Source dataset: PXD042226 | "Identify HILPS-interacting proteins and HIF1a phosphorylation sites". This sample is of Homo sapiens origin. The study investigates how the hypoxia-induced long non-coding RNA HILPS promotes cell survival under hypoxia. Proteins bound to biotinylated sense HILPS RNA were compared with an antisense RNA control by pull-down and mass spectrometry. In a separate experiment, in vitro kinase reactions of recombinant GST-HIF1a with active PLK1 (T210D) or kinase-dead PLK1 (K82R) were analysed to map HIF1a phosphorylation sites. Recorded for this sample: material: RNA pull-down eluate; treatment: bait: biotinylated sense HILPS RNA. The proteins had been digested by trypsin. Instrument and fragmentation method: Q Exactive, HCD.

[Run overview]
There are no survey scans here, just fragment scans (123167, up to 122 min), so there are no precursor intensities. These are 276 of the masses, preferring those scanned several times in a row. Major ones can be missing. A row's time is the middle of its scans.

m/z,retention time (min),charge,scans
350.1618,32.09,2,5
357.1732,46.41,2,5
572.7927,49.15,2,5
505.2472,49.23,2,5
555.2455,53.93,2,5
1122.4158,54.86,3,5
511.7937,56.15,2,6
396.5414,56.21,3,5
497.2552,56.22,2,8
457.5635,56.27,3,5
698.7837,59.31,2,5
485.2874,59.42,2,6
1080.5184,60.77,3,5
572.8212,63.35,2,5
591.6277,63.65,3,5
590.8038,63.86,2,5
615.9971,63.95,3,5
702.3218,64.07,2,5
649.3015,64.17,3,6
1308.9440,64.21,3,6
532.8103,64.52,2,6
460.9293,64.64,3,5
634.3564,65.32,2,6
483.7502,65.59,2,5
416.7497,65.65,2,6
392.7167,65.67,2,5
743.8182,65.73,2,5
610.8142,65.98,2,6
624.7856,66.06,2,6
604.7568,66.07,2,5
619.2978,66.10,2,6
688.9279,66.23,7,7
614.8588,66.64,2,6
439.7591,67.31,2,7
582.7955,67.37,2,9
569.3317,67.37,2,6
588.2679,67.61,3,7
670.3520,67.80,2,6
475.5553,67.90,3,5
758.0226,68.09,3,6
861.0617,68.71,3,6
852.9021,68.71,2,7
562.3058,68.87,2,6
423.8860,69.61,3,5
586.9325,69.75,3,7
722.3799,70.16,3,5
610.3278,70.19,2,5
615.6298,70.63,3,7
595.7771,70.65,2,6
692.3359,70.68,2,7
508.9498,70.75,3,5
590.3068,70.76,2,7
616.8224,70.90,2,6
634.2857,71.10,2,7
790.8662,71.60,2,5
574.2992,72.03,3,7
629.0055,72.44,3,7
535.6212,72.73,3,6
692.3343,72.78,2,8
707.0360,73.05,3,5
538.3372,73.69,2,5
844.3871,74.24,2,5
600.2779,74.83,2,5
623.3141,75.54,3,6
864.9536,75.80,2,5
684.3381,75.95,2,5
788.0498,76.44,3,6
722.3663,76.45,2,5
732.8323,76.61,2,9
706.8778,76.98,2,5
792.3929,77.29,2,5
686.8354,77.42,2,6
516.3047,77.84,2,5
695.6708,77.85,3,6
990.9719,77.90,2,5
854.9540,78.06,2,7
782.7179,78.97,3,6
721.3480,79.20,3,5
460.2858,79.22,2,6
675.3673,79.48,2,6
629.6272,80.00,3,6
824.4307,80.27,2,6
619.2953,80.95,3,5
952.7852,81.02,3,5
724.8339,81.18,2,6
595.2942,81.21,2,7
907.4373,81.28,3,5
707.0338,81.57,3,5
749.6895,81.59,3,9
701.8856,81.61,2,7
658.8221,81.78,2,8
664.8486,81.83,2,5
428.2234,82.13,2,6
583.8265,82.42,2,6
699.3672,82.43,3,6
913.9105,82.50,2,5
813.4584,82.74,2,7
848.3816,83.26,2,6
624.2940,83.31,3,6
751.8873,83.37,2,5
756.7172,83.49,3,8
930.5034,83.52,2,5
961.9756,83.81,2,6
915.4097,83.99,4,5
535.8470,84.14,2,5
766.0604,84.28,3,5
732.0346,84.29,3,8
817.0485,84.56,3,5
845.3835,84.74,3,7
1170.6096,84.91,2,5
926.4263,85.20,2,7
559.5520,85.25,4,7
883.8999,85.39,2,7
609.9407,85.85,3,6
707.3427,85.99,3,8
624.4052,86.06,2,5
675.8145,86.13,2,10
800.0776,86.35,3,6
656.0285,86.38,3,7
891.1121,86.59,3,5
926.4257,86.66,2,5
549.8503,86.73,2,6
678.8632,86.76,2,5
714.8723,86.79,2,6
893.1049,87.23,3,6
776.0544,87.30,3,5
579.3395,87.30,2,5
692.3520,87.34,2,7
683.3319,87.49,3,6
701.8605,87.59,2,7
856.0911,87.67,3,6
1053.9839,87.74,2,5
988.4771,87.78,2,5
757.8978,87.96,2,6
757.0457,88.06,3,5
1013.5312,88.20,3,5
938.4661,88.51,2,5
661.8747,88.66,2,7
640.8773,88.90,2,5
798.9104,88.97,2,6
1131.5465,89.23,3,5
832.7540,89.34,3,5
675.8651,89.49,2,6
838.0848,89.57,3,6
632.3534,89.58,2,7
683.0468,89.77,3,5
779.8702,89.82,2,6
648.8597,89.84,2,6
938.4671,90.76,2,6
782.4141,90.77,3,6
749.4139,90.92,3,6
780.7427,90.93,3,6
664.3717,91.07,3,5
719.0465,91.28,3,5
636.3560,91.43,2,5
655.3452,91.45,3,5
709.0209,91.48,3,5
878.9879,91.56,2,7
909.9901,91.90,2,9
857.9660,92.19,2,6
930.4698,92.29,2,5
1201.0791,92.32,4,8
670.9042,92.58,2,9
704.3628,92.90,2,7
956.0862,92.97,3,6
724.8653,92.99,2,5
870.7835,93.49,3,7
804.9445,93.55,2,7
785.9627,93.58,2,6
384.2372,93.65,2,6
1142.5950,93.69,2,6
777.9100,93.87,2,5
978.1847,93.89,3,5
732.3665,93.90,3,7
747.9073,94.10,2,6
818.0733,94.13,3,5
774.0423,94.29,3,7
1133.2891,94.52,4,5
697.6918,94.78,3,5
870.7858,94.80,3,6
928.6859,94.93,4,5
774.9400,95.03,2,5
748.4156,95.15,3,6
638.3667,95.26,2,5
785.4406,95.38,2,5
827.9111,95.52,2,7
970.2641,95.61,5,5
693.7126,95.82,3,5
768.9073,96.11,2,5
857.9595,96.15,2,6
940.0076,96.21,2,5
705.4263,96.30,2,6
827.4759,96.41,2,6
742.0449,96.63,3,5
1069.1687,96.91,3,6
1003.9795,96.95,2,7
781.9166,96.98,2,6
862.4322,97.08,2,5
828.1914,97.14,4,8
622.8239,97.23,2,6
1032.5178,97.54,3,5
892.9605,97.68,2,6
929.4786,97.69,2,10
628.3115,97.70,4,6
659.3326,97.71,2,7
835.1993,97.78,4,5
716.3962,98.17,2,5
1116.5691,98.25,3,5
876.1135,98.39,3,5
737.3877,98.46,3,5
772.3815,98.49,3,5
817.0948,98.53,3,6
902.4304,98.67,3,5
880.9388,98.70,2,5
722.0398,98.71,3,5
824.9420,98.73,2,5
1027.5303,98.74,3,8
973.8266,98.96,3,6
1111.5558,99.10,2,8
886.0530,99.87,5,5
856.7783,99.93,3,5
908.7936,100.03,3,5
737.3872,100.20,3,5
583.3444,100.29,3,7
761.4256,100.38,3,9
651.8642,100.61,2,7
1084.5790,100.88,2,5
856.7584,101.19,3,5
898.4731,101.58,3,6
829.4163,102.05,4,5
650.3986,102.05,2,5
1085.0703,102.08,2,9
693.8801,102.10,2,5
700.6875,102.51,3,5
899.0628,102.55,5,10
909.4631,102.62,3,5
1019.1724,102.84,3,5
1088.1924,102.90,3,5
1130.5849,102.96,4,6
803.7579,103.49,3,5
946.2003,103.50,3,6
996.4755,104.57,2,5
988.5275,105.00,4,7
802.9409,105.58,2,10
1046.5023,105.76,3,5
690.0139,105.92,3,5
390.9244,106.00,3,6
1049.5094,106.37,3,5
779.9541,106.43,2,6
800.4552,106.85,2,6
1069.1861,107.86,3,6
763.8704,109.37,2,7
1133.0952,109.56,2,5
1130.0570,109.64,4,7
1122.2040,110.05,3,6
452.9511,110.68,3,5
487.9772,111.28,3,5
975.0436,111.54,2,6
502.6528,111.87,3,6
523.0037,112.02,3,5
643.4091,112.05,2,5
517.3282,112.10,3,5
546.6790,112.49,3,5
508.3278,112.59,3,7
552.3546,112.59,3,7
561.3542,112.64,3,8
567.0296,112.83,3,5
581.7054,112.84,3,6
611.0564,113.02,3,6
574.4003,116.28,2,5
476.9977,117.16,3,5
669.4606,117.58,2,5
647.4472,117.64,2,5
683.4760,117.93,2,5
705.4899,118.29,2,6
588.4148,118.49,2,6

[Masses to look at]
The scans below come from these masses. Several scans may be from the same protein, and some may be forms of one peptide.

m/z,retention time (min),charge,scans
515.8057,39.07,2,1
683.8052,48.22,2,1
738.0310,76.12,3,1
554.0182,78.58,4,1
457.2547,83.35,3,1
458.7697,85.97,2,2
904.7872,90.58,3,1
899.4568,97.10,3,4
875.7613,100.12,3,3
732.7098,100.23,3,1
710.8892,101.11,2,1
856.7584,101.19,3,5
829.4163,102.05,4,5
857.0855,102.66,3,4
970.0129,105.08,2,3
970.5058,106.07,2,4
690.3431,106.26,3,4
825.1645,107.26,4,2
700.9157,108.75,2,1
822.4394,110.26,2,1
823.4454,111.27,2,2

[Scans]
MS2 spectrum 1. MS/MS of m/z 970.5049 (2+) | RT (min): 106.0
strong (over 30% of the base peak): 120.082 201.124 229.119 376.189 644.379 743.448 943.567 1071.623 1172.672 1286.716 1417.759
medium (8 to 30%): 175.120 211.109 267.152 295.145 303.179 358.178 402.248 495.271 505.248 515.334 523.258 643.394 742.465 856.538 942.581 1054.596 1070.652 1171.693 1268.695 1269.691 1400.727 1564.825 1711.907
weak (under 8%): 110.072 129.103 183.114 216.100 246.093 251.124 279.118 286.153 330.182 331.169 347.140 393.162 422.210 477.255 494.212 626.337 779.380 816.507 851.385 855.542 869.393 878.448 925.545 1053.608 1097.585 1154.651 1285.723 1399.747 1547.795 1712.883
What it could be:
* EVFFMNTQSIVQ[Deamidated]LVQR (0.95)
Source protein: Acetyl-CoA carboxylase 1 (ACACA, Q13085)
Marked peaks:
| m/z | ion |
|---|---|
| 120.082 | imm F |
| 175.120 | y1 |
| 201.124 | a2 |
| 211.109 | b2-18 |
| 216.100 | int NT |
| 229.119 | b2 |
| 246.093 | int MN |
| 251.124 | int FM-28 |
| 267.152 | int FF-28 |
| 279.118 | int FM |
| 286.153 | y2-17 |
| 295.145 | int FF |
| 303.179 | y2 |
| 347.140 | int MNT |
| 358.178 | b3-18 |
| 376.189 | b3 |
| 393.162 | int FMN |
| 402.248 | y3 |
| 494.212 | int FMNT |
| 505.248 | b4-18 |
| 515.334 | y4 |
| 523.258 | b4 |
| 644.379 | y5 |
| 743.448 | y6 |
| 851.385 | b7-18 |
| 856.538 | y7 |
| 869.393 | b7 |
| 925.545 | y8-18 |
| 943.567 | y8 |
| 1053.608 | y9-18 |
| 1054.596 | y9-17 |
| 1071.623 | y9 |
| 1154.651 | y10-18 |
| 1172.672 | y10 |
| 1268.695 | y11-18 |
| 1269.691 | y11-17 |
| 1286.716 | y11 |
| 1399.747 | y12-18 |
| 1400.727 | y12-17 |
| 1417.759 | y12 |
| 1547.795 | y13-17 |
| 1564.825 | y13 |
| 1711.907 | y14 |

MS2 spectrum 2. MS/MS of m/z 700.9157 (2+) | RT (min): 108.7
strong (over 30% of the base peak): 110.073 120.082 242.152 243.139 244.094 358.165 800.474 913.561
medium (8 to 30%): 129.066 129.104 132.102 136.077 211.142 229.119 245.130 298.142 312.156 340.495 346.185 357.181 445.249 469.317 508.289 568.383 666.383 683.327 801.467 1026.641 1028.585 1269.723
What it could be:
* KNLLVTMLIDQL (0.99)
Source protein: Acetyl-CoA carboxylase 1 (ACACA, Q13085)
Marked peaks:
| m/z | ion |
|---|---|
| 132.102 | y1 |
| 229.119 | int ID |
| 242.152 | y2-18 |
| 244.094 | int DQ |
| 245.130 | int ML |
| 357.181 | y3-18 |
| 358.165 | y3-17 |
| 445.249 | int LVTM |
| 469.317 | b4 |
| 568.383 | b5 |
| 800.474 | b7 |
| 913.561 | b8 |
| 1026.641 | b9 |
| 1028.585 | y9-17 |
| 1269.723 | b11 |

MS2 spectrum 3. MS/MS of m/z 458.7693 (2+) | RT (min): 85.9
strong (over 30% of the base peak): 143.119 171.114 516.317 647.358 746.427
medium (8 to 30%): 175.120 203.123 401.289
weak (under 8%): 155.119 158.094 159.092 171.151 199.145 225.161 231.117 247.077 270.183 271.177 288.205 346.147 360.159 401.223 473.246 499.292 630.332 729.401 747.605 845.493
What it could be:
* AVVMDLLR (0.99)
Source protein: Acetyl-CoA carboxylase 1 (ACACA, Q13085)
Marked peaks:
| m/z | ion |
|---|---|
| 143.119 | a2 |
| 158.094 | y1-17 |
| 171.114 | b2 |
| 171.151 | int VV-28 |
| 175.120 | y1 |
| 199.145 | int VV |
| 203.123 | int VM-28 |
| 231.117 | int VM |
| 247.077 | int MD |
| 270.183 | b3 |
| 271.177 | y2-17 |
| 288.205 | y2 |
| 346.147 | int VMD |
| 360.159 | int MDL |
| 401.223 | b4 |
| 401.289 | y3 |
| 473.246 | int MDLL |
| 499.292 | y4-17 |
| 516.317 | y4 |
| 630.332 | y5-17 |
| 647.358 | y5 |
| 729.401 | y6-17 |
| 746.427 | y6 |
| 845.493 | y7 |

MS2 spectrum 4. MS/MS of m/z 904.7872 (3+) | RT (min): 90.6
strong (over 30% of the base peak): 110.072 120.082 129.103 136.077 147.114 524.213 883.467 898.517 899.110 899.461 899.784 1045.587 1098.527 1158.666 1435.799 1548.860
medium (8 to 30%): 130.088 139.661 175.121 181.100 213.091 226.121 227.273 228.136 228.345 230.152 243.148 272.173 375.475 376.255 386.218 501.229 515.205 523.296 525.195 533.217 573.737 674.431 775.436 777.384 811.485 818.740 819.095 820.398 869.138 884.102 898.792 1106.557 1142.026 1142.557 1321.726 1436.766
What it could be:
* EENKSDM[Oxidation]NTVLNYIFSHAQVTKK (0.99)
Source protein: Acetyl-CoA carboxylase 1 (ACACA, Q13085)
Marked peaks:
| m/z | ion |
|---|---|
| 110.072 | imm H |
| 120.082 | imm F |
| 129.103 | y1-18 |
| 130.088 | y1-17 |
| 136.077 | imm Y |
| 147.114 | y1 |
| 228.136 | int LN |
| 230.152 | int TK |
| 243.148 | int NK |
| 376.255 | y3 |
| 501.229 | b4 |
| 523.296 | y9^2+ |
| 524.213 | b9-18^2+ |
| 533.217 | b9^2+ |
| 573.737 | b10-18^2+ |
| 674.431 | y6 |
| 811.485 | y7 |
| 898.517 | y8 |
| 898.792 | precursor-18^3+ |
| 899.110 | precursor-17^3+ |
| 1045.587 | y9 |
| 1106.557 | y19^2+ |
| 1158.666 | y10 |
| 1321.726 | y11 |
| 1435.799 | y12 |
| 1548.860 | y13 |

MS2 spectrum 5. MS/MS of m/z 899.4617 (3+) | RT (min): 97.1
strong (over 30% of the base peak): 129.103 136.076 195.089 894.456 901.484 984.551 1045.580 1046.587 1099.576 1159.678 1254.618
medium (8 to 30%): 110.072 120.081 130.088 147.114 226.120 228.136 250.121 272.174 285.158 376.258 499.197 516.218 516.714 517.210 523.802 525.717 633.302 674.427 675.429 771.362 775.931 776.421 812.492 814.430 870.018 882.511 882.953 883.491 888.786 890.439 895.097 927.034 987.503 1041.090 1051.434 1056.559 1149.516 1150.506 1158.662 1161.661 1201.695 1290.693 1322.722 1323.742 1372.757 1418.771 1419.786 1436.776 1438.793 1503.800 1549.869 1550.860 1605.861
Compared with scan 4, this peptide measures about 15.98 Da lighter. Recurring here: that scan's y1, y3, y6, y9 and y10.
What it could be:
* EENKSDMNTVLNYIFSHAQVTKK (0.60)
Source protein: Acetyl-CoA carboxylase 1 (ACACA, Q13085), if the peptide is right
Marked peaks:
| m/z | ion |
|---|---|
| 110.072 | imm H |
| 120.081 | imm F |
| 129.103 | y1-18 |
| 130.088 | y1-17 |
| 136.076 | imm Y |
| 147.114 | y1 |
| 376.258 | y3 |
| 516.218 | b9-18^2+ |
| 516.714 | b9-17^2+ |
| 674.427 | y6 |
| 1045.580 | y9 |
| 1158.662 | y10 |
| 1418.771 | y12-17 |
| 1419.786 | y12-17 isotope |

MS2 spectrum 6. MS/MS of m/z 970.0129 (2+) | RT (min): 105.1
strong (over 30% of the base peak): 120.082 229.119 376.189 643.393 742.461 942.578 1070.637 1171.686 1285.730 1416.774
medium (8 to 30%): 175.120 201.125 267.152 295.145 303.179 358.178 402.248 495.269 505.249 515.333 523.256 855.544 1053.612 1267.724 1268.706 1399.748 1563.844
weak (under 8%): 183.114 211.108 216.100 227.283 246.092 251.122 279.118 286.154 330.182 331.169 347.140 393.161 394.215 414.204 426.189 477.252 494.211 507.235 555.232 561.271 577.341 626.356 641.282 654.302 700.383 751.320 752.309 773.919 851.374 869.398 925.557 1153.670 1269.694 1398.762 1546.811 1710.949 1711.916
Against scan 1, the neutral mass is about 0.98 Da lighter. Shared peaks include scan 1's b2, b3, b4, b7, y1, y2, y3 and y4. Moved by the same mass: scan 1's y5 to 643.393, y6 to 742.461, y7 to 855.544, y8 to 942.578, y9 to 1070.637.
What it could be:
* EVFFMNTQSIVQLVQR (0.99)
Source protein: Acetyl-CoA carboxylase 1 (ACACA, Q13085)
Marked peaks:
| m/z | ion |
|---|---|
| 120.082 | imm F |
| 175.120 | y1 |
| 201.125 | a2 |
| 211.108 | b2-18 |
| 216.100 | int NT |
| 229.119 | b2 |
| 246.092 | int MN |
| 251.122 | int FM-28 |
| 267.152 | int FF-28 |
| 279.118 | int FM |
| 286.154 | y2-17 |
| 295.145 | int FF |
| 303.179 | y2 |
| 347.140 | int MNT |
| 358.178 | b3-18 |
| 376.189 | b3 |
| 393.161 | int FMN |
| 394.215 | int VFF |
| 402.248 | y3 |
| 426.189 | int FFM |
| 494.211 | int FMNT |
| 505.249 | b4-18 |
| 515.333 | y4 |
| 523.256 | b4 |
| 577.341 | y10-18^2+ |
| 643.393 | y5 |
| 654.302 | b5 |
| 742.461 | y6 |
| 751.320 | b6-17 |
| 851.374 | b7-18 |
| 855.544 | y7 |
| 869.398 | b7 |
| 925.557 | y8-17 |
| 942.578 | y8 |
| 1053.612 | y9-17 |
| 1070.637 | y9 |
| 1153.670 | y10-18 |
| 1171.686 | y10 |
| 1267.724 | y11-18 |
| 1268.706 | y11-17 |
| 1285.730 | y11 |
| 1398.762 | y12-18 |
| 1399.748 | y12-17 |
| 1416.774 | y12 |
| 1546.811 | y13-17 |
| 1563.844 | y13 |

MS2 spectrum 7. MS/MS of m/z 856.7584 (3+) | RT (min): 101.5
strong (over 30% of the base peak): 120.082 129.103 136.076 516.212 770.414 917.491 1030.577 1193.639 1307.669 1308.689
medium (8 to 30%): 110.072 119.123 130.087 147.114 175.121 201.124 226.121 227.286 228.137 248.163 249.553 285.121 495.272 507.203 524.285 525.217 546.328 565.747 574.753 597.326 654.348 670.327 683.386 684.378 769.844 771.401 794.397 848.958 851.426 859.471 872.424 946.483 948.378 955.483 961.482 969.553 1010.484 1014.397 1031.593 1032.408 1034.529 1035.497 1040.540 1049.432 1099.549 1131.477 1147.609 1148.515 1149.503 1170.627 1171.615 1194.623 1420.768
What it could be:
* EENKSDMNTVLNYIFSHAQVTK (0.99)
Source protein: Acetyl-CoA carboxylase 1 (ACACA, Q13085)
Marked peaks:
| m/z | ion |
|---|---|
| 110.072 | imm H |
| 120.082 | imm F |
| 129.103 | y1-18 |
| 130.087 | y1-17 |
| 136.076 | imm Y |
| 147.114 | y1 |
| 201.124 | int TV |
| 228.137 | int LN |
| 248.163 | y2 |
| 516.212 | b9-18^2+ |
| 525.217 | b9^2+ |
| 546.328 | y5 |
| 565.747 | b10-18^2+ |
| 574.753 | b10^2+ |
| 597.326 | y10^2+ |
| 654.348 | y11^2+ |
| 683.386 | y6 |
| 769.844 | b13^2+ |
| 770.414 | y7 |
| 859.471 | y15-17^2+ |
| 917.491 | y8 |
| 948.378 | b8 |
| 1030.577 | y9 |
| 1032.408 | b9-17 |
| 1034.529 | y18^2+ |
| 1049.432 | b9 |
| 1131.477 | b10-17 |
| 1148.515 | b10 |
| 1193.639 | y10 |
| 1307.669 | y11 |
| 1420.768 | y12 |

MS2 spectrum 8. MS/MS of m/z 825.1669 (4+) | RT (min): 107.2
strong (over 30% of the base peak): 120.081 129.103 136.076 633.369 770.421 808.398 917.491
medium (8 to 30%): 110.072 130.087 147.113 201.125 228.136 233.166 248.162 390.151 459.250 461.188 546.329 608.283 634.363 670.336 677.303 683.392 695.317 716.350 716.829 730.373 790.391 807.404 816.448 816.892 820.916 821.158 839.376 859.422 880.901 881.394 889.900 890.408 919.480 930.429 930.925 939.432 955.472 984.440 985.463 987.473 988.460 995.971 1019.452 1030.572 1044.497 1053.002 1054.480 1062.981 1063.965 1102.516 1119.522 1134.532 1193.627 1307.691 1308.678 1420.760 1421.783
What it could be:
* C[Pyro-carbamidomethyl]VFALREENKSDMNTVLNYIFSHAQVTK (0.40)
Source protein: Acetyl-CoA carboxylase 1 (ACACA, Q13085), if the peptide is right
Marked peaks:
| m/z | ion |
|---|---|
| 110.072 | imm H |
| 120.081 | imm F |
| 129.103 | y1-18 |
| 130.087 | y1-17 |
| 136.076 | imm Y |
| 147.113 | y1 |
| 201.125 | int TV |
| 228.136 | int LN |
| 248.162 | y2 |
| 390.151 | b3 |
| 459.250 | y8^2+ |
| 461.188 | b4 |
| 546.329 | y5 |
| 683.392 | y6 |
| 716.829 | b12^2+ |
| 730.373 | b6 |
| 770.421 | y7 |
| 820.916 | precursor-17^4+ |
| 839.376 | b14^2+ |
| 859.422 | b7 |
| 880.901 | b15-18^2+ |
| 881.394 | b15-17^2+ |
| 889.900 | b15^2+ |
| 890.408 | b15^2+ isotope |
| 917.491 | y8 |
| 930.429 | b16-18^2+ |
| 930.925 | b16-17^2+ |
| 939.432 | b16^2+ |
| 987.473 | b17-17^2+ |
| 988.460 | b8 |
| 995.971 | b17^2+ |
| 1030.572 | y9 |
| 1044.497 | b18-17^2+ |
| 1053.002 | b18^2+ |
| 1102.516 | b9 |
| 1134.532 | b19^2+ |
| 1193.627 | y10 |
| 1307.691 | y11 |
| 1420.760 | y12 |

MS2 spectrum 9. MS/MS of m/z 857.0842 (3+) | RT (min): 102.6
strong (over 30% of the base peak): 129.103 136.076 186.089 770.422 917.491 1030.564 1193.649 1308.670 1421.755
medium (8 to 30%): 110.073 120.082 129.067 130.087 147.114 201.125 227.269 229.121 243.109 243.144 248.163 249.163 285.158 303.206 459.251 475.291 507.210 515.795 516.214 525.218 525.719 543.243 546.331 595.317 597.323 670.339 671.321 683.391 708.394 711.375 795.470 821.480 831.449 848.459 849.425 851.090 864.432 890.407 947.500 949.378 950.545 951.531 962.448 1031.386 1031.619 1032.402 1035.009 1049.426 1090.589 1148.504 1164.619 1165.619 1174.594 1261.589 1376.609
Compared with scan 7, this peptide measures about 0.98 Da heavier. Recurring here: that scan's y2, y5, y6, y7, y8, y9, y10 and y10^2+. Shifted by that mass, divided by the ion's charge: that scan's y11 to 1308.670, y12 to 1421.755, y18^2+ to 1035.009.
What it could be:
* EENKSDMNTVLN[Deamidated]YIFSHAQVTK (0.99)
Source protein: Acetyl-CoA carboxylase 1 (ACACA, Q13085)
Marked peaks:
| m/z | ion |
|---|---|
| 110.073 | imm H |
| 120.082 | imm F |
| 129.103 | y1-18 |
| 130.087 | y1-17 |
| 136.076 | imm Y |
| 147.114 | y1 |
| 201.125 | int TV |
| 229.121 | int LN[Deamidated] |
| 248.163 | y2 |
| 459.251 | y8^2+ |
| 475.291 | y4 |
| 515.795 | y9^2+ |
| 516.214 | b9-18^2+ |
| 525.218 | b9^2+ |
| 525.719 | b9^2+ isotope |
| 546.331 | y5 |
| 597.323 | y10^2+ |
| 683.391 | y6 |
| 711.375 | y12^2+ |
| 770.422 | y7 |
| 851.090 | precursor-18^3+ |
| 917.491 | y8 |
| 1030.564 | y9 |
| 1032.402 | b9-17 |
| 1035.009 | y18^2+ |
| 1049.426 | b9 |
| 1148.504 | b10 |
| 1193.649 | y10 |
| 1261.589 | b11 |
| 1308.670 | y11 |
| 1376.609 | b12 |
| 1421.755 | y12 |

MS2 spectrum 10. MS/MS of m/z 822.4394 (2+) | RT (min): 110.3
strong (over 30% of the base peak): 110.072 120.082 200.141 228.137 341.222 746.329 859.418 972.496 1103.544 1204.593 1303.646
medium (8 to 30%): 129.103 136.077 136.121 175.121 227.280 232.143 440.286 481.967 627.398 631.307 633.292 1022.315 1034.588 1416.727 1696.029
What it could be:
* NLLVTM[Oxidation]LID[Dehydrated]QLC[Carbamidomethyl]GR (0.35)
Source protein: Acetyl-CoA carboxylase 1 (ACACA, Q13085), if the peptide is right
Marked peaks:
| m/z | ion |
|---|---|
| 175.121 | y1 |
| 200.141 | a2 |
| 228.137 | b2 |
| 232.143 | y2 |
| 341.222 | b3 |
| 440.286 | b4 |
| 1103.544 | y9 |
| 1204.593 | y10 |
| 1303.646 | y11 |

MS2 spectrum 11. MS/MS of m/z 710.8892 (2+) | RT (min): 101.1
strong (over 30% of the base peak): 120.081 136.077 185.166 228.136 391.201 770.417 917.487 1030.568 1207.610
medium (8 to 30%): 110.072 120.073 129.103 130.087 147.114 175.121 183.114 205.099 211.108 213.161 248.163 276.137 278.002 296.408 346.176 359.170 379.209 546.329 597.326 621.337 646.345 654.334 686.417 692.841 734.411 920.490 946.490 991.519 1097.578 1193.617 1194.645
Relative to scan 7, this peptide measures about 1147.49 Da lighter. The peaks in common include scan 7's y2, y5, y7, y8, y9, y10, y10^2+ and y11^2+.
What it could be:
* LNYIFSHAQVTK (0.99)
Source protein: Acetyl-CoA carboxylase 1 (ACACA, Q13085)
Marked peaks:
| m/z | ion |
|---|---|
| 110.072 | imm H |
| 120.081 | imm F |
| 129.103 | y1-18 |
| 130.087 | y1-17 |
| 136.077 | imm Y |
| 147.114 | y1 |
| 211.108 | b2-17 |
| 228.136 | b2 |
| 248.163 | y2 |
| 391.201 | b3 |
| 546.329 | y5 |
| 597.326 | y10^2+ |
| 654.334 | y11^2+ |
| 770.417 | y7 |
| 917.487 | y8 |
| 946.490 | b8 |
| 1030.568 | y9 |
| 1193.617 | y10 |

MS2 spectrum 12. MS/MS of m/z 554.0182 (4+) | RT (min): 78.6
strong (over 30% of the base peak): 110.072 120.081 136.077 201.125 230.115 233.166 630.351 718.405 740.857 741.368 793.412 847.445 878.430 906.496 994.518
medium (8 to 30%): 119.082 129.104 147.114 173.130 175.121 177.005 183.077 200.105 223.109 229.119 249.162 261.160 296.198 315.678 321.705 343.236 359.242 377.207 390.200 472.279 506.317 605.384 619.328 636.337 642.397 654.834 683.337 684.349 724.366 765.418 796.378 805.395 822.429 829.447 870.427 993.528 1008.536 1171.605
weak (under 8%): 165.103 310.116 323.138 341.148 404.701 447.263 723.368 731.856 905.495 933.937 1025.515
What it could be:
* VETQFQN[Deamidated]GHYDKC[Carbamidomethyl]VFALR (0.90)
Source protein: Acetyl-CoA carboxylase 1 (ACACA, Q13085)
Marked peaks:
| m/z | ion |
|---|---|
| 110.072 | imm H |
| 120.081 | imm F |
| 136.077 | imm Y |
| 175.121 | y1 |
| 201.125 | a2 |
| 229.119 | b2 |
| 310.116 | int N[Deamidated]GH |
| 359.242 | y3 |
| 447.263 | y7^2+ |
| 506.317 | y4 |
| 605.384 | y5 |
| 654.834 | y10^2+ |
| 683.337 | y11^2+ |
| 731.856 | y12-18^2+ |
| 740.857 | y12^2+ |
| 765.418 | y6 |
| 796.378 | y13-17^2+ |
| 878.430 | y14^2+ |
| 933.937 | y15-17^2+ |
| 1008.536 | y8 |
| 1171.605 | y9 |

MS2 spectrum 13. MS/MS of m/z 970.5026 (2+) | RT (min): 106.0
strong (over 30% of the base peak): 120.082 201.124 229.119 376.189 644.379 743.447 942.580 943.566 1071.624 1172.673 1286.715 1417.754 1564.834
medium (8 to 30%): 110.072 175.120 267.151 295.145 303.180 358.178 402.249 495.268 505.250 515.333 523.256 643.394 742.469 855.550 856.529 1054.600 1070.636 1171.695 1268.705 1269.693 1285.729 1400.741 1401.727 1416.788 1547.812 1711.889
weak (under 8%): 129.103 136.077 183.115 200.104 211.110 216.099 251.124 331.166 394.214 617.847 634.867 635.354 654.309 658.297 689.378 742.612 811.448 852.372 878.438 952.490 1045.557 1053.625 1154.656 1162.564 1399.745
Same precursor as scan 1 and at about the same time. The peaks in common include scan 1's y7, y8, y9, y10, y11, y12, y13 and y14.
What it could be:
* EVFFMNTQSIVQ[Deamidated]LVQR (0.95)
Source protein: Acetyl-CoA carboxylase 1 (ACACA, Q13085)
Marked peaks:
| m/z | ion |
|---|---|
| 120.082 | imm F |
| 175.120 | y1 |
| 201.124 | a2 |
| 211.110 | b2-18 |
| 216.099 | int NT |
| 229.119 | b2 |
| 267.151 | int FF-28 |
| 295.145 | int FF |
| 303.180 | y2 |
| 358.178 | b3-18 |
| 376.189 | b3 |
| 394.214 | int VFF |
| 402.249 | y3 |
| 505.250 | b4-18 |
| 515.333 | y4 |
| 523.256 | b4 |
| 635.354 | y11-17^2+ |
| 644.379 | y5 |
| 743.447 | y6 |
| 852.372 | b7-17 |
| 856.529 | y7 |
| 943.566 | y8 |
| 1054.600 | y9-17 |
| 1071.624 | y9 |
| 1154.656 | y10-18 |
| 1172.673 | y10 |
| 1268.705 | y11-18 |
| 1269.693 | y11-17 |
| 1286.715 | y11 |
| 1399.745 | y12-18 |
| 1400.741 | y12-17 |
| 1417.754 | y12 |
| 1547.812 | y13-17 |
| 1564.834 | y13 |
| 1711.889 | y14 |

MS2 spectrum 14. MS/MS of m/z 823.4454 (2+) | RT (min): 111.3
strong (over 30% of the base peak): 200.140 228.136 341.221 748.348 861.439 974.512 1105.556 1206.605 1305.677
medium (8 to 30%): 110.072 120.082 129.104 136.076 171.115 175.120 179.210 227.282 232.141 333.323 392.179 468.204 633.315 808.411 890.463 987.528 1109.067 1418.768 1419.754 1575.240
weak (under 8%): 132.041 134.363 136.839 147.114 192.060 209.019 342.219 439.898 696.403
What it could be:
* NLLVTMLIDQLC[Carbamidomethyl]GR (0.99)
Source protein: Acetyl-CoA carboxylase 1 (ACACA, Q13085)
Marked peaks:
| m/z | ion |
|---|---|
| 175.120 | y1 |
| 200.140 | a2 |
| 228.136 | b2 |
| 232.141 | y2 |
| 341.221 | b3 |
| 392.179 | y3 |
| 633.315 | y5 |
| 748.348 | y6 |
| 861.439 | y7 |
| 974.512 | y8 |
| 1105.556 | y9 |
| 1206.605 | y10 |
| 1305.677 | y11 |
| 1418.768 | y12 |

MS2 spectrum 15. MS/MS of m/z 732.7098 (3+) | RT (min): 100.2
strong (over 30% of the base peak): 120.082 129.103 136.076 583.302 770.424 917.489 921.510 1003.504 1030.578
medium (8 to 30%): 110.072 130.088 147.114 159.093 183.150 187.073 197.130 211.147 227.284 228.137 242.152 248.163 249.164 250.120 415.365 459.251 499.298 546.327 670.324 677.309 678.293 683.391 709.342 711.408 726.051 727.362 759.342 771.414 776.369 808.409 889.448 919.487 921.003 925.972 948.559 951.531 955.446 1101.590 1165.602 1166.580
Relative to scan 7, this peptide measures about 372.15 Da lighter. The peaks in common include that scan's y1, y2, y5, y6, y7, y8 and y9. Moved by the same mass: that scan's b10 to 776.369 (b7 here).
What it could be:
* KSDMNTVLNYIFSHAQVTK (0.99)
Source protein: Acetyl-CoA carboxylase 1 (ACACA, Q13085)
Marked peaks:
| m/z | ion |
|---|---|
| 110.072 | imm H |
| 120.082 | imm F |
| 129.103 | y1-18 |
| 130.088 | y1-17 |
| 136.076 | imm Y |
| 147.114 | y1 |
| 228.137 | int LN |
| 248.163 | y2 |
| 459.251 | y8^2+ |
| 546.327 | y5 |
| 683.391 | y6 |
| 759.342 | b7-17 |
| 770.424 | y7 |
| 776.369 | b7 |
| 889.448 | b8 |
| 917.489 | y8 |
| 1003.504 | b9 |
| 1030.578 | y9 |

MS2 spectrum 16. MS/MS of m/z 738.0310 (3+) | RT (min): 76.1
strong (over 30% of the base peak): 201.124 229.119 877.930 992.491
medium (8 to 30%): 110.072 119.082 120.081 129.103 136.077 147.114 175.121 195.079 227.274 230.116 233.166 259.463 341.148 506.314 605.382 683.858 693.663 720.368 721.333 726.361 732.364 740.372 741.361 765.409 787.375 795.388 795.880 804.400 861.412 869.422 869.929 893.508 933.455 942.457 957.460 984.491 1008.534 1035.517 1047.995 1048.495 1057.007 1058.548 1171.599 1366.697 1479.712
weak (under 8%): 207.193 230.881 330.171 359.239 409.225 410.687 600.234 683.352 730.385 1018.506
Relative to scan 12, this peptide measures about 0.97 Da lighter. The peaks in common include that scan's y1, y3, y4, y5, y6, y8, y9 and y11^2+. Moved by the same mass, divided by the ion's charge: that scan's y12^2+ to 740.372, y14^2+ to 877.930.
What it could be:
* VETQFQNGHYDKC[Carbamidomethyl]VFALR (0.99)
Source protein: Acetyl-CoA carboxylase 1 (ACACA, Q13085)
Marked peaks:
| m/z | ion |
|---|---|
| 110.072 | imm H |
| 120.081 | imm F |
| 136.077 | imm Y |
| 175.121 | y1 |
| 201.124 | a2 |
| 229.119 | b2 |
| 230.116 | int TQ |
| 330.171 | b3 |
| 359.239 | y3 |
| 506.314 | y4 |
| 605.382 | y5 |
| 683.352 | y11^2+ |
| 683.858 | y11^2+ isotope |
| 732.364 | precursor-17^3+ |
| 740.372 | y12^2+ |
| 765.409 | y6 |
| 795.388 | y13-18^2+ |
| 795.880 | y13-17^2+ |
| 804.400 | y13^2+ |
| 869.422 | y14-17^2+ |
| 869.929 | y14-17^2+ isotope |
| 877.930 | y14^2+ |
| 893.508 | y7 |
| 933.455 | y15-17^2+ |
| 992.491 | y16^2+ |
| 1008.534 | y8 |
| 1047.995 | y17-18^2+ |
| 1048.495 | y17-17^2+ |
| 1057.007 | y17^2+ |
| 1171.599 | y9 |
| 1479.712 | y12 |

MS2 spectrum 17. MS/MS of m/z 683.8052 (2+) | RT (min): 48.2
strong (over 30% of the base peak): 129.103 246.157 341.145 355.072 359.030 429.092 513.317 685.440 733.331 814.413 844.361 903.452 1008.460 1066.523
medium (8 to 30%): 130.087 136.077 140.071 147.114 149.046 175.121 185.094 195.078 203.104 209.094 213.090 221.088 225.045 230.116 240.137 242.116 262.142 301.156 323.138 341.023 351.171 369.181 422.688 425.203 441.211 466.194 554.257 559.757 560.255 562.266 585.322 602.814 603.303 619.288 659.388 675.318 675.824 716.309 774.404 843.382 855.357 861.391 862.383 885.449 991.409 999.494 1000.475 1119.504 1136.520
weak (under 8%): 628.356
What it could be:
* ETQFQNGHYDK (0.99)
Source protein: Acetyl-CoA carboxylase 1 (ACACA, Q13085)
Marked peaks:
| m/z | ion |
|---|---|
| 129.103 | y1-18 |
| 130.087 | y1-17 |
| 136.077 | imm Y |
| 147.114 | y1 |
| 203.104 | a2 |
| 213.090 | b2-18 |
| 262.142 | y2 |
| 341.145 | b3-18 |
| 422.688 | y7-17^2+ |
| 425.203 | y3 |
| 559.757 | y9-18^2+ |
| 560.255 | y9-17^2+ |
| 562.266 | y4 |
| 619.288 | y5 |
| 716.309 | y6-17 |
| 733.331 | y6 |
| 843.382 | y7-18 |
| 844.361 | y7-17 |
| 861.391 | y7 |
| 1008.460 | y8 |
| 1136.520 | y9 |

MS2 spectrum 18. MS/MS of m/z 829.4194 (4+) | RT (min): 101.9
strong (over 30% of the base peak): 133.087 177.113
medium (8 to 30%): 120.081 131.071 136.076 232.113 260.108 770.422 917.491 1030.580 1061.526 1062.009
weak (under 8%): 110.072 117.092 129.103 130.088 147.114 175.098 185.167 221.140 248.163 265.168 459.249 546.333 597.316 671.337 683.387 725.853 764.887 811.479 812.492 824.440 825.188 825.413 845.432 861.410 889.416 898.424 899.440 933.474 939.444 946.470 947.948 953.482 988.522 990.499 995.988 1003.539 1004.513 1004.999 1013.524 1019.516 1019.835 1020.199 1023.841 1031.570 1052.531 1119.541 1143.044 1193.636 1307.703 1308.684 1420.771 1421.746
Relative to scan 7, the neutral mass is about 746.40 Da heavier. Recurring here: that scan's y5, y6, y7, y8, y9, y10, y10^2+ and y12. Moved by the same mass, divided by the ion's charge: that scan's b9^2+ to 898.424 (b15^2+ here), b10^2+ to 947.948 (b16^2+ here), b13^2+ to 1143.044 (b19^2+ here).
What it could be:
* C[Carbamidomethyl]VFALREENKSDMNTVLNYIFSHAQVTK (0.99)
Source protein: Acetyl-CoA carboxylase 1 (ACACA, Q13085)
Marked peaks:
| m/z | ion |
|---|---|
| 110.072 | imm H |
| 120.081 | imm F |
| 129.103 | y1-18 |
| 130.088 | y1-17 |
| 136.076 | imm Y |
| 147.114 | y1 |
| 232.113 | a2 |
| 248.163 | y2 |
| 260.108 | b2 |
| 459.249 | y8^2+ |
| 546.333 | y5 |
| 597.316 | y10^2+ |
| 683.387 | y6 |
| 770.422 | y7 |
| 889.416 | b15-18^2+ |
| 898.424 | b15^2+ |
| 917.491 | y8 |
| 933.474 | y16^2+ |
| 939.444 | b16-17^2+ |
| 946.470 | y24^3+ |
| 947.948 | b16^2+ |
| 995.988 | b17-17^2+ |
| 1030.580 | y9 |
| 1061.526 | b18^2+ |
| 1119.541 | b9 |
| 1143.044 | b19^2+ |
| 1193.636 | y10 |
| 1307.703 | y11 |
| 1420.771 | y12 |

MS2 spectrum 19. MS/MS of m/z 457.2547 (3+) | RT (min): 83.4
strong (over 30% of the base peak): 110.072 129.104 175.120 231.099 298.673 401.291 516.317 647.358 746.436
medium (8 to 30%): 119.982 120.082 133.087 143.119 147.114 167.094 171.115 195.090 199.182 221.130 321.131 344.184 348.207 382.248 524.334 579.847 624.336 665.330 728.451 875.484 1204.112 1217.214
Compared with scan 3, this peptide measures about 453.22 Da heavier. The peaks in common include that scan's y1, y3, y4, y5 and y6. Moved by the same mass: scan 3's b2 to 624.336 (b6 here).
What it could be:
* GHMKAVVMDLLR (0.99)
Source protein: Acetyl-CoA carboxylase 1 (ACACA, Q13085)
Marked peaks:
| m/z | ion |
|---|---|
| 110.072 | imm H |
| 167.094 | a2 |
| 175.120 | y1 |
| 195.090 | b2 |
| 401.291 | y3 |
| 516.317 | y4 |
| 624.336 | b6 |
| 647.358 | y5 |
| 746.436 | y6 |

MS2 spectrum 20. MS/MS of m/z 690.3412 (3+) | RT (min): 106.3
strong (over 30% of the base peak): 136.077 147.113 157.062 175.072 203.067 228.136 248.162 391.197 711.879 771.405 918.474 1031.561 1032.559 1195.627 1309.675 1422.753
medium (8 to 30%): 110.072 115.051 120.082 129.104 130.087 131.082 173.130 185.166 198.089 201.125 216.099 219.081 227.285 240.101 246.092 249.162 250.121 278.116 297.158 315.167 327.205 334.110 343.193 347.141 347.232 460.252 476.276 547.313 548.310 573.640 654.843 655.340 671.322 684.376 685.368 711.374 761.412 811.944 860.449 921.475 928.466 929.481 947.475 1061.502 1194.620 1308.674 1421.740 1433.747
Relative to scan 9, the neutral mass is about 500.23 Da lighter. Recurring here: that scan's y1, y2, y11, y12 and y12^2+.
What it could be:
* SDMNTVLNYIFSHAQ[Deamidated]VTK (0.99)
Source protein: Acetyl-CoA carboxylase 1 (ACACA, Q13085)
Marked peaks:
| m/z | ion |
|---|---|
| 110.072 | imm H |
| 120.082 | imm F |
| 129.104 | y1-18 |
| 130.087 | y1-17 |
| 136.077 | imm Y |
| 147.113 | y1 |
| 173.130 | int TV-28 |
| 175.072 | a2 |
| 198.089 | int NT-18 |
| 201.125 | int TV |
| 203.067 | b2 |
| 216.099 | int NT |
| 228.136 | int LN |
| 246.092 | int MN |
| 248.162 | y2 |
| 250.121 | int NY-28 |
| 278.116 | int NY |
| 297.158 | int NTV-18 |
| 315.167 | int NTV |
| 327.205 | int VLN |
| 334.110 | b3 |
| 347.141 | int MNT |
| 347.232 | y3 |
| 476.276 | y4 |
| 547.313 | y5 |
| 654.843 | y11^2+ |
| 684.376 | y6 |
| 711.374 | y12^2+ |
| 771.405 | y7 |
| 918.474 | y8 |
| 1031.561 | y9 |
| 1032.559 | y9 isotope |
| 1194.620 | y10 |
| 1195.627 | y10 isotope |
| 1308.674 | y11 |
| 1309.675 | y11 isotope |
| 1421.740 | y12 |

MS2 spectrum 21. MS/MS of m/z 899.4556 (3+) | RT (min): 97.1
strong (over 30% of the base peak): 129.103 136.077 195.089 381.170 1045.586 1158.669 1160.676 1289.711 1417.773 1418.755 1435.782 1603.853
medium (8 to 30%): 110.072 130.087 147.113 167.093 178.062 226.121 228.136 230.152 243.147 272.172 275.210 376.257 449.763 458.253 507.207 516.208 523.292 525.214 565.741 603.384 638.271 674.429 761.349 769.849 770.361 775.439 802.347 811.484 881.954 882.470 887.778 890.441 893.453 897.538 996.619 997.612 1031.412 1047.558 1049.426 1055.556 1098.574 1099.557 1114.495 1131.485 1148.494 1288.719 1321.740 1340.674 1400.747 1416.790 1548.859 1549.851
Against scan 4, the neutral mass is about 15.99 Da lighter. The peaks in common include scan 4's y6, y7, y9, y9^2+, y10, y11, y12 and y13. Moved by the same mass, divided by the ion's charge: scan 4's b9^2+ to 525.214, y19^2+ to 1098.574.
What it could be:
* EENKSDMNTVLNYIFSHAQVTKK (0.99)
Source protein: Acetyl-CoA carboxylase 1 (ACACA, Q13085)
Marked peaks:
| m/z | ion |
|---|---|
| 110.072 | imm H |
| 129.103 | y1-18 |
| 130.087 | y1-17 |
| 136.077 | imm Y |
| 147.113 | y1 |
| 228.136 | int LN |
| 230.152 | int TK |
| 243.147 | int NK |
| 275.210 | y2 |
| 376.257 | y3 |
| 449.763 | y8^2+ |
| 516.208 | b9-18^2+ |
| 523.292 | y9^2+ |
| 525.214 | b9^2+ |
| 565.741 | b10-18^2+ |
| 603.384 | y5 |
| 674.429 | y6 |
| 769.849 | b13^2+ |
| 811.484 | y7 |
| 893.453 | precursor-18^3+ |
| 1031.412 | b9-18 |
| 1045.586 | y9 |
| 1049.426 | b9 |
| 1098.574 | y19^2+ |
| 1131.485 | b10-17 |
| 1148.494 | b10 |
| 1158.669 | y10 |
| 1321.740 | y11 |
| 1417.773 | y12-18 |
| 1418.755 | y12-17 |
| 1435.782 | y12 |
| 1548.859 | y13 |
| 1549.851 | y13 isotope |

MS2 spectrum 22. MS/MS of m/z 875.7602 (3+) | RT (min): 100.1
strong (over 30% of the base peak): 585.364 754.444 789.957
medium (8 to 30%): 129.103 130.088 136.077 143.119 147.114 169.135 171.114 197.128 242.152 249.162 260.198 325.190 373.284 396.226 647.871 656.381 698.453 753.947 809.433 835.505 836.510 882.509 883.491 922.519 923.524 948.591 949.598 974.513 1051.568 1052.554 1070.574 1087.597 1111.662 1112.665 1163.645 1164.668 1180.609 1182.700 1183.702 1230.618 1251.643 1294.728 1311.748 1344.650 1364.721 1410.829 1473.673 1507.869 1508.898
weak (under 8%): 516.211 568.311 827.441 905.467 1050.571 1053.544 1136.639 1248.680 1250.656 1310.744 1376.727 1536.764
What it could be:
* EENKSDMNTVLNYIFSH[Carbamidomethyl]AQVTK (0.35)
Source protein: Acetyl-CoA carboxylase 1 (ACACA, Q13085), if the peptide is right
Marked peaks:
| m/z | ion |
|---|---|
| 129.103 | y1-18 |
| 130.088 | y1-17 |
| 136.077 | imm Y |
| 147.114 | y1 |
| 516.211 | b9-18^2+ |
| 809.433 | y7-18 |
| 827.441 | y7 |
| 974.513 | y8 |
| 1070.574 | y9-17 |
| 1087.597 | y9 |
| 1250.656 | y10 |

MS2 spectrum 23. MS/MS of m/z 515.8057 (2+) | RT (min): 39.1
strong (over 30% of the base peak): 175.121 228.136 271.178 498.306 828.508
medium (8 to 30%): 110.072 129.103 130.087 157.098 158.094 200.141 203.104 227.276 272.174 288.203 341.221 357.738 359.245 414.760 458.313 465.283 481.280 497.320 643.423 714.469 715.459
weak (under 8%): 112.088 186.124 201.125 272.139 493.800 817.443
What it could be:
* TTNAK[Carbamidomethyl]VALR (0.90)
Source protein: Acetyl-CoA carboxylase 1 (ACACA, Q13085)
Marked peaks:
| m/z | ion |
|---|---|
| 112.088 | imm R-17 |
| 158.094 | y1-17 |
| 175.121 | y1 |
| 203.104 | b2 |
| 271.178 | y2-17 |
| 288.203 | y2 |
| 357.738 | y6^2+ |
| 359.245 | y3 |
| 414.760 | y7^2+ |
| 458.313 | y4 |
| 465.283 | y8^2+ |
| 643.423 | y5 |
| 714.469 | y6 |
| 828.508 | y7 |

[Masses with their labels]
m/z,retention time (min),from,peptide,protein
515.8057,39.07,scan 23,TTNAK[Carbamidomethyl]VALR,ACACA
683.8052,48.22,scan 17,ETQFQNGHYDK,ACACA
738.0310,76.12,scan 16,VETQFQNGHYDKC[Carbamidomethyl]VFALR,ACACA
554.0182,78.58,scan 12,VETQFQN[Deamidated]GHYDKC[Carbamidomethyl]VFALR,ACACA
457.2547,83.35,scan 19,GHMKAVVMDLLR,ACACA
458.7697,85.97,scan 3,AVVMDLLR,ACACA
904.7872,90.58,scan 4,EENKSDM[Oxidation]NTVLNYIFSHAQVTKK,ACACA
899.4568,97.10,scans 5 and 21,EENKSDMNTVLNYIFSHAQVTKK,ACACA
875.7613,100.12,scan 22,EENKSDMNTVLNYIFSH[Carbamidomethyl]AQVTK (only a guess),"ACACA, if the peptide is right"
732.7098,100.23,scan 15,KSDMNTVLNYIFSHAQVTK,ACACA
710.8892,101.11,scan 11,LNYIFSHAQVTK,ACACA
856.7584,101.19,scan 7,EENKSDMNTVLNYIFSHAQVTK,ACACA
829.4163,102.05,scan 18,C[Carbamidomethyl]VFALREENKSDMNTVLNYIFSHAQVTK,ACACA
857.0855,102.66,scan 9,EENKSDMNTVLN[Deamidated]YIFSHAQVTK,ACACA
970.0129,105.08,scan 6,EVFFMNTQSIVQLVQR,ACACA
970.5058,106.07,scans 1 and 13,EVFFMNTQSIVQ[Deamidated]LVQR,ACACA
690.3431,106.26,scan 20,SDMNTVLNYIFSHAQ[Deamidated]VTK,ACACA
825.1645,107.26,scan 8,C[Pyro-carbamidomethyl]VFALREENKSDMNTVLNYIFSHAQVTK (only a guess),"ACACA, if the peptide is right"
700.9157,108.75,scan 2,KNLLVTMLIDQL,ACACA
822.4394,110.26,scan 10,NLLVTM[Oxidation]LID[Dehydrated]QLC[Carbamidomethyl]GR (only a guess),"ACACA, if the peptide is right"
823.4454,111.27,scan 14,NLLVTMLIDQLC[Carbamidomethyl]GR,ACACA

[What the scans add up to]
- Scans 1, 2, 3, 4, 6, 7, 9, 11, 12, 13, 14, 15, 16, 17, 18, 19, 20, 21 and 23: 14 peptides of Acetyl-CoA carboxylase 1 (ACACA, Q13085). These scans cover residues 959-974, 981-992, 997-1051 and 1072-1080 of its 2346 residues. Scans 5, 8, 10 and 22 may belong here too.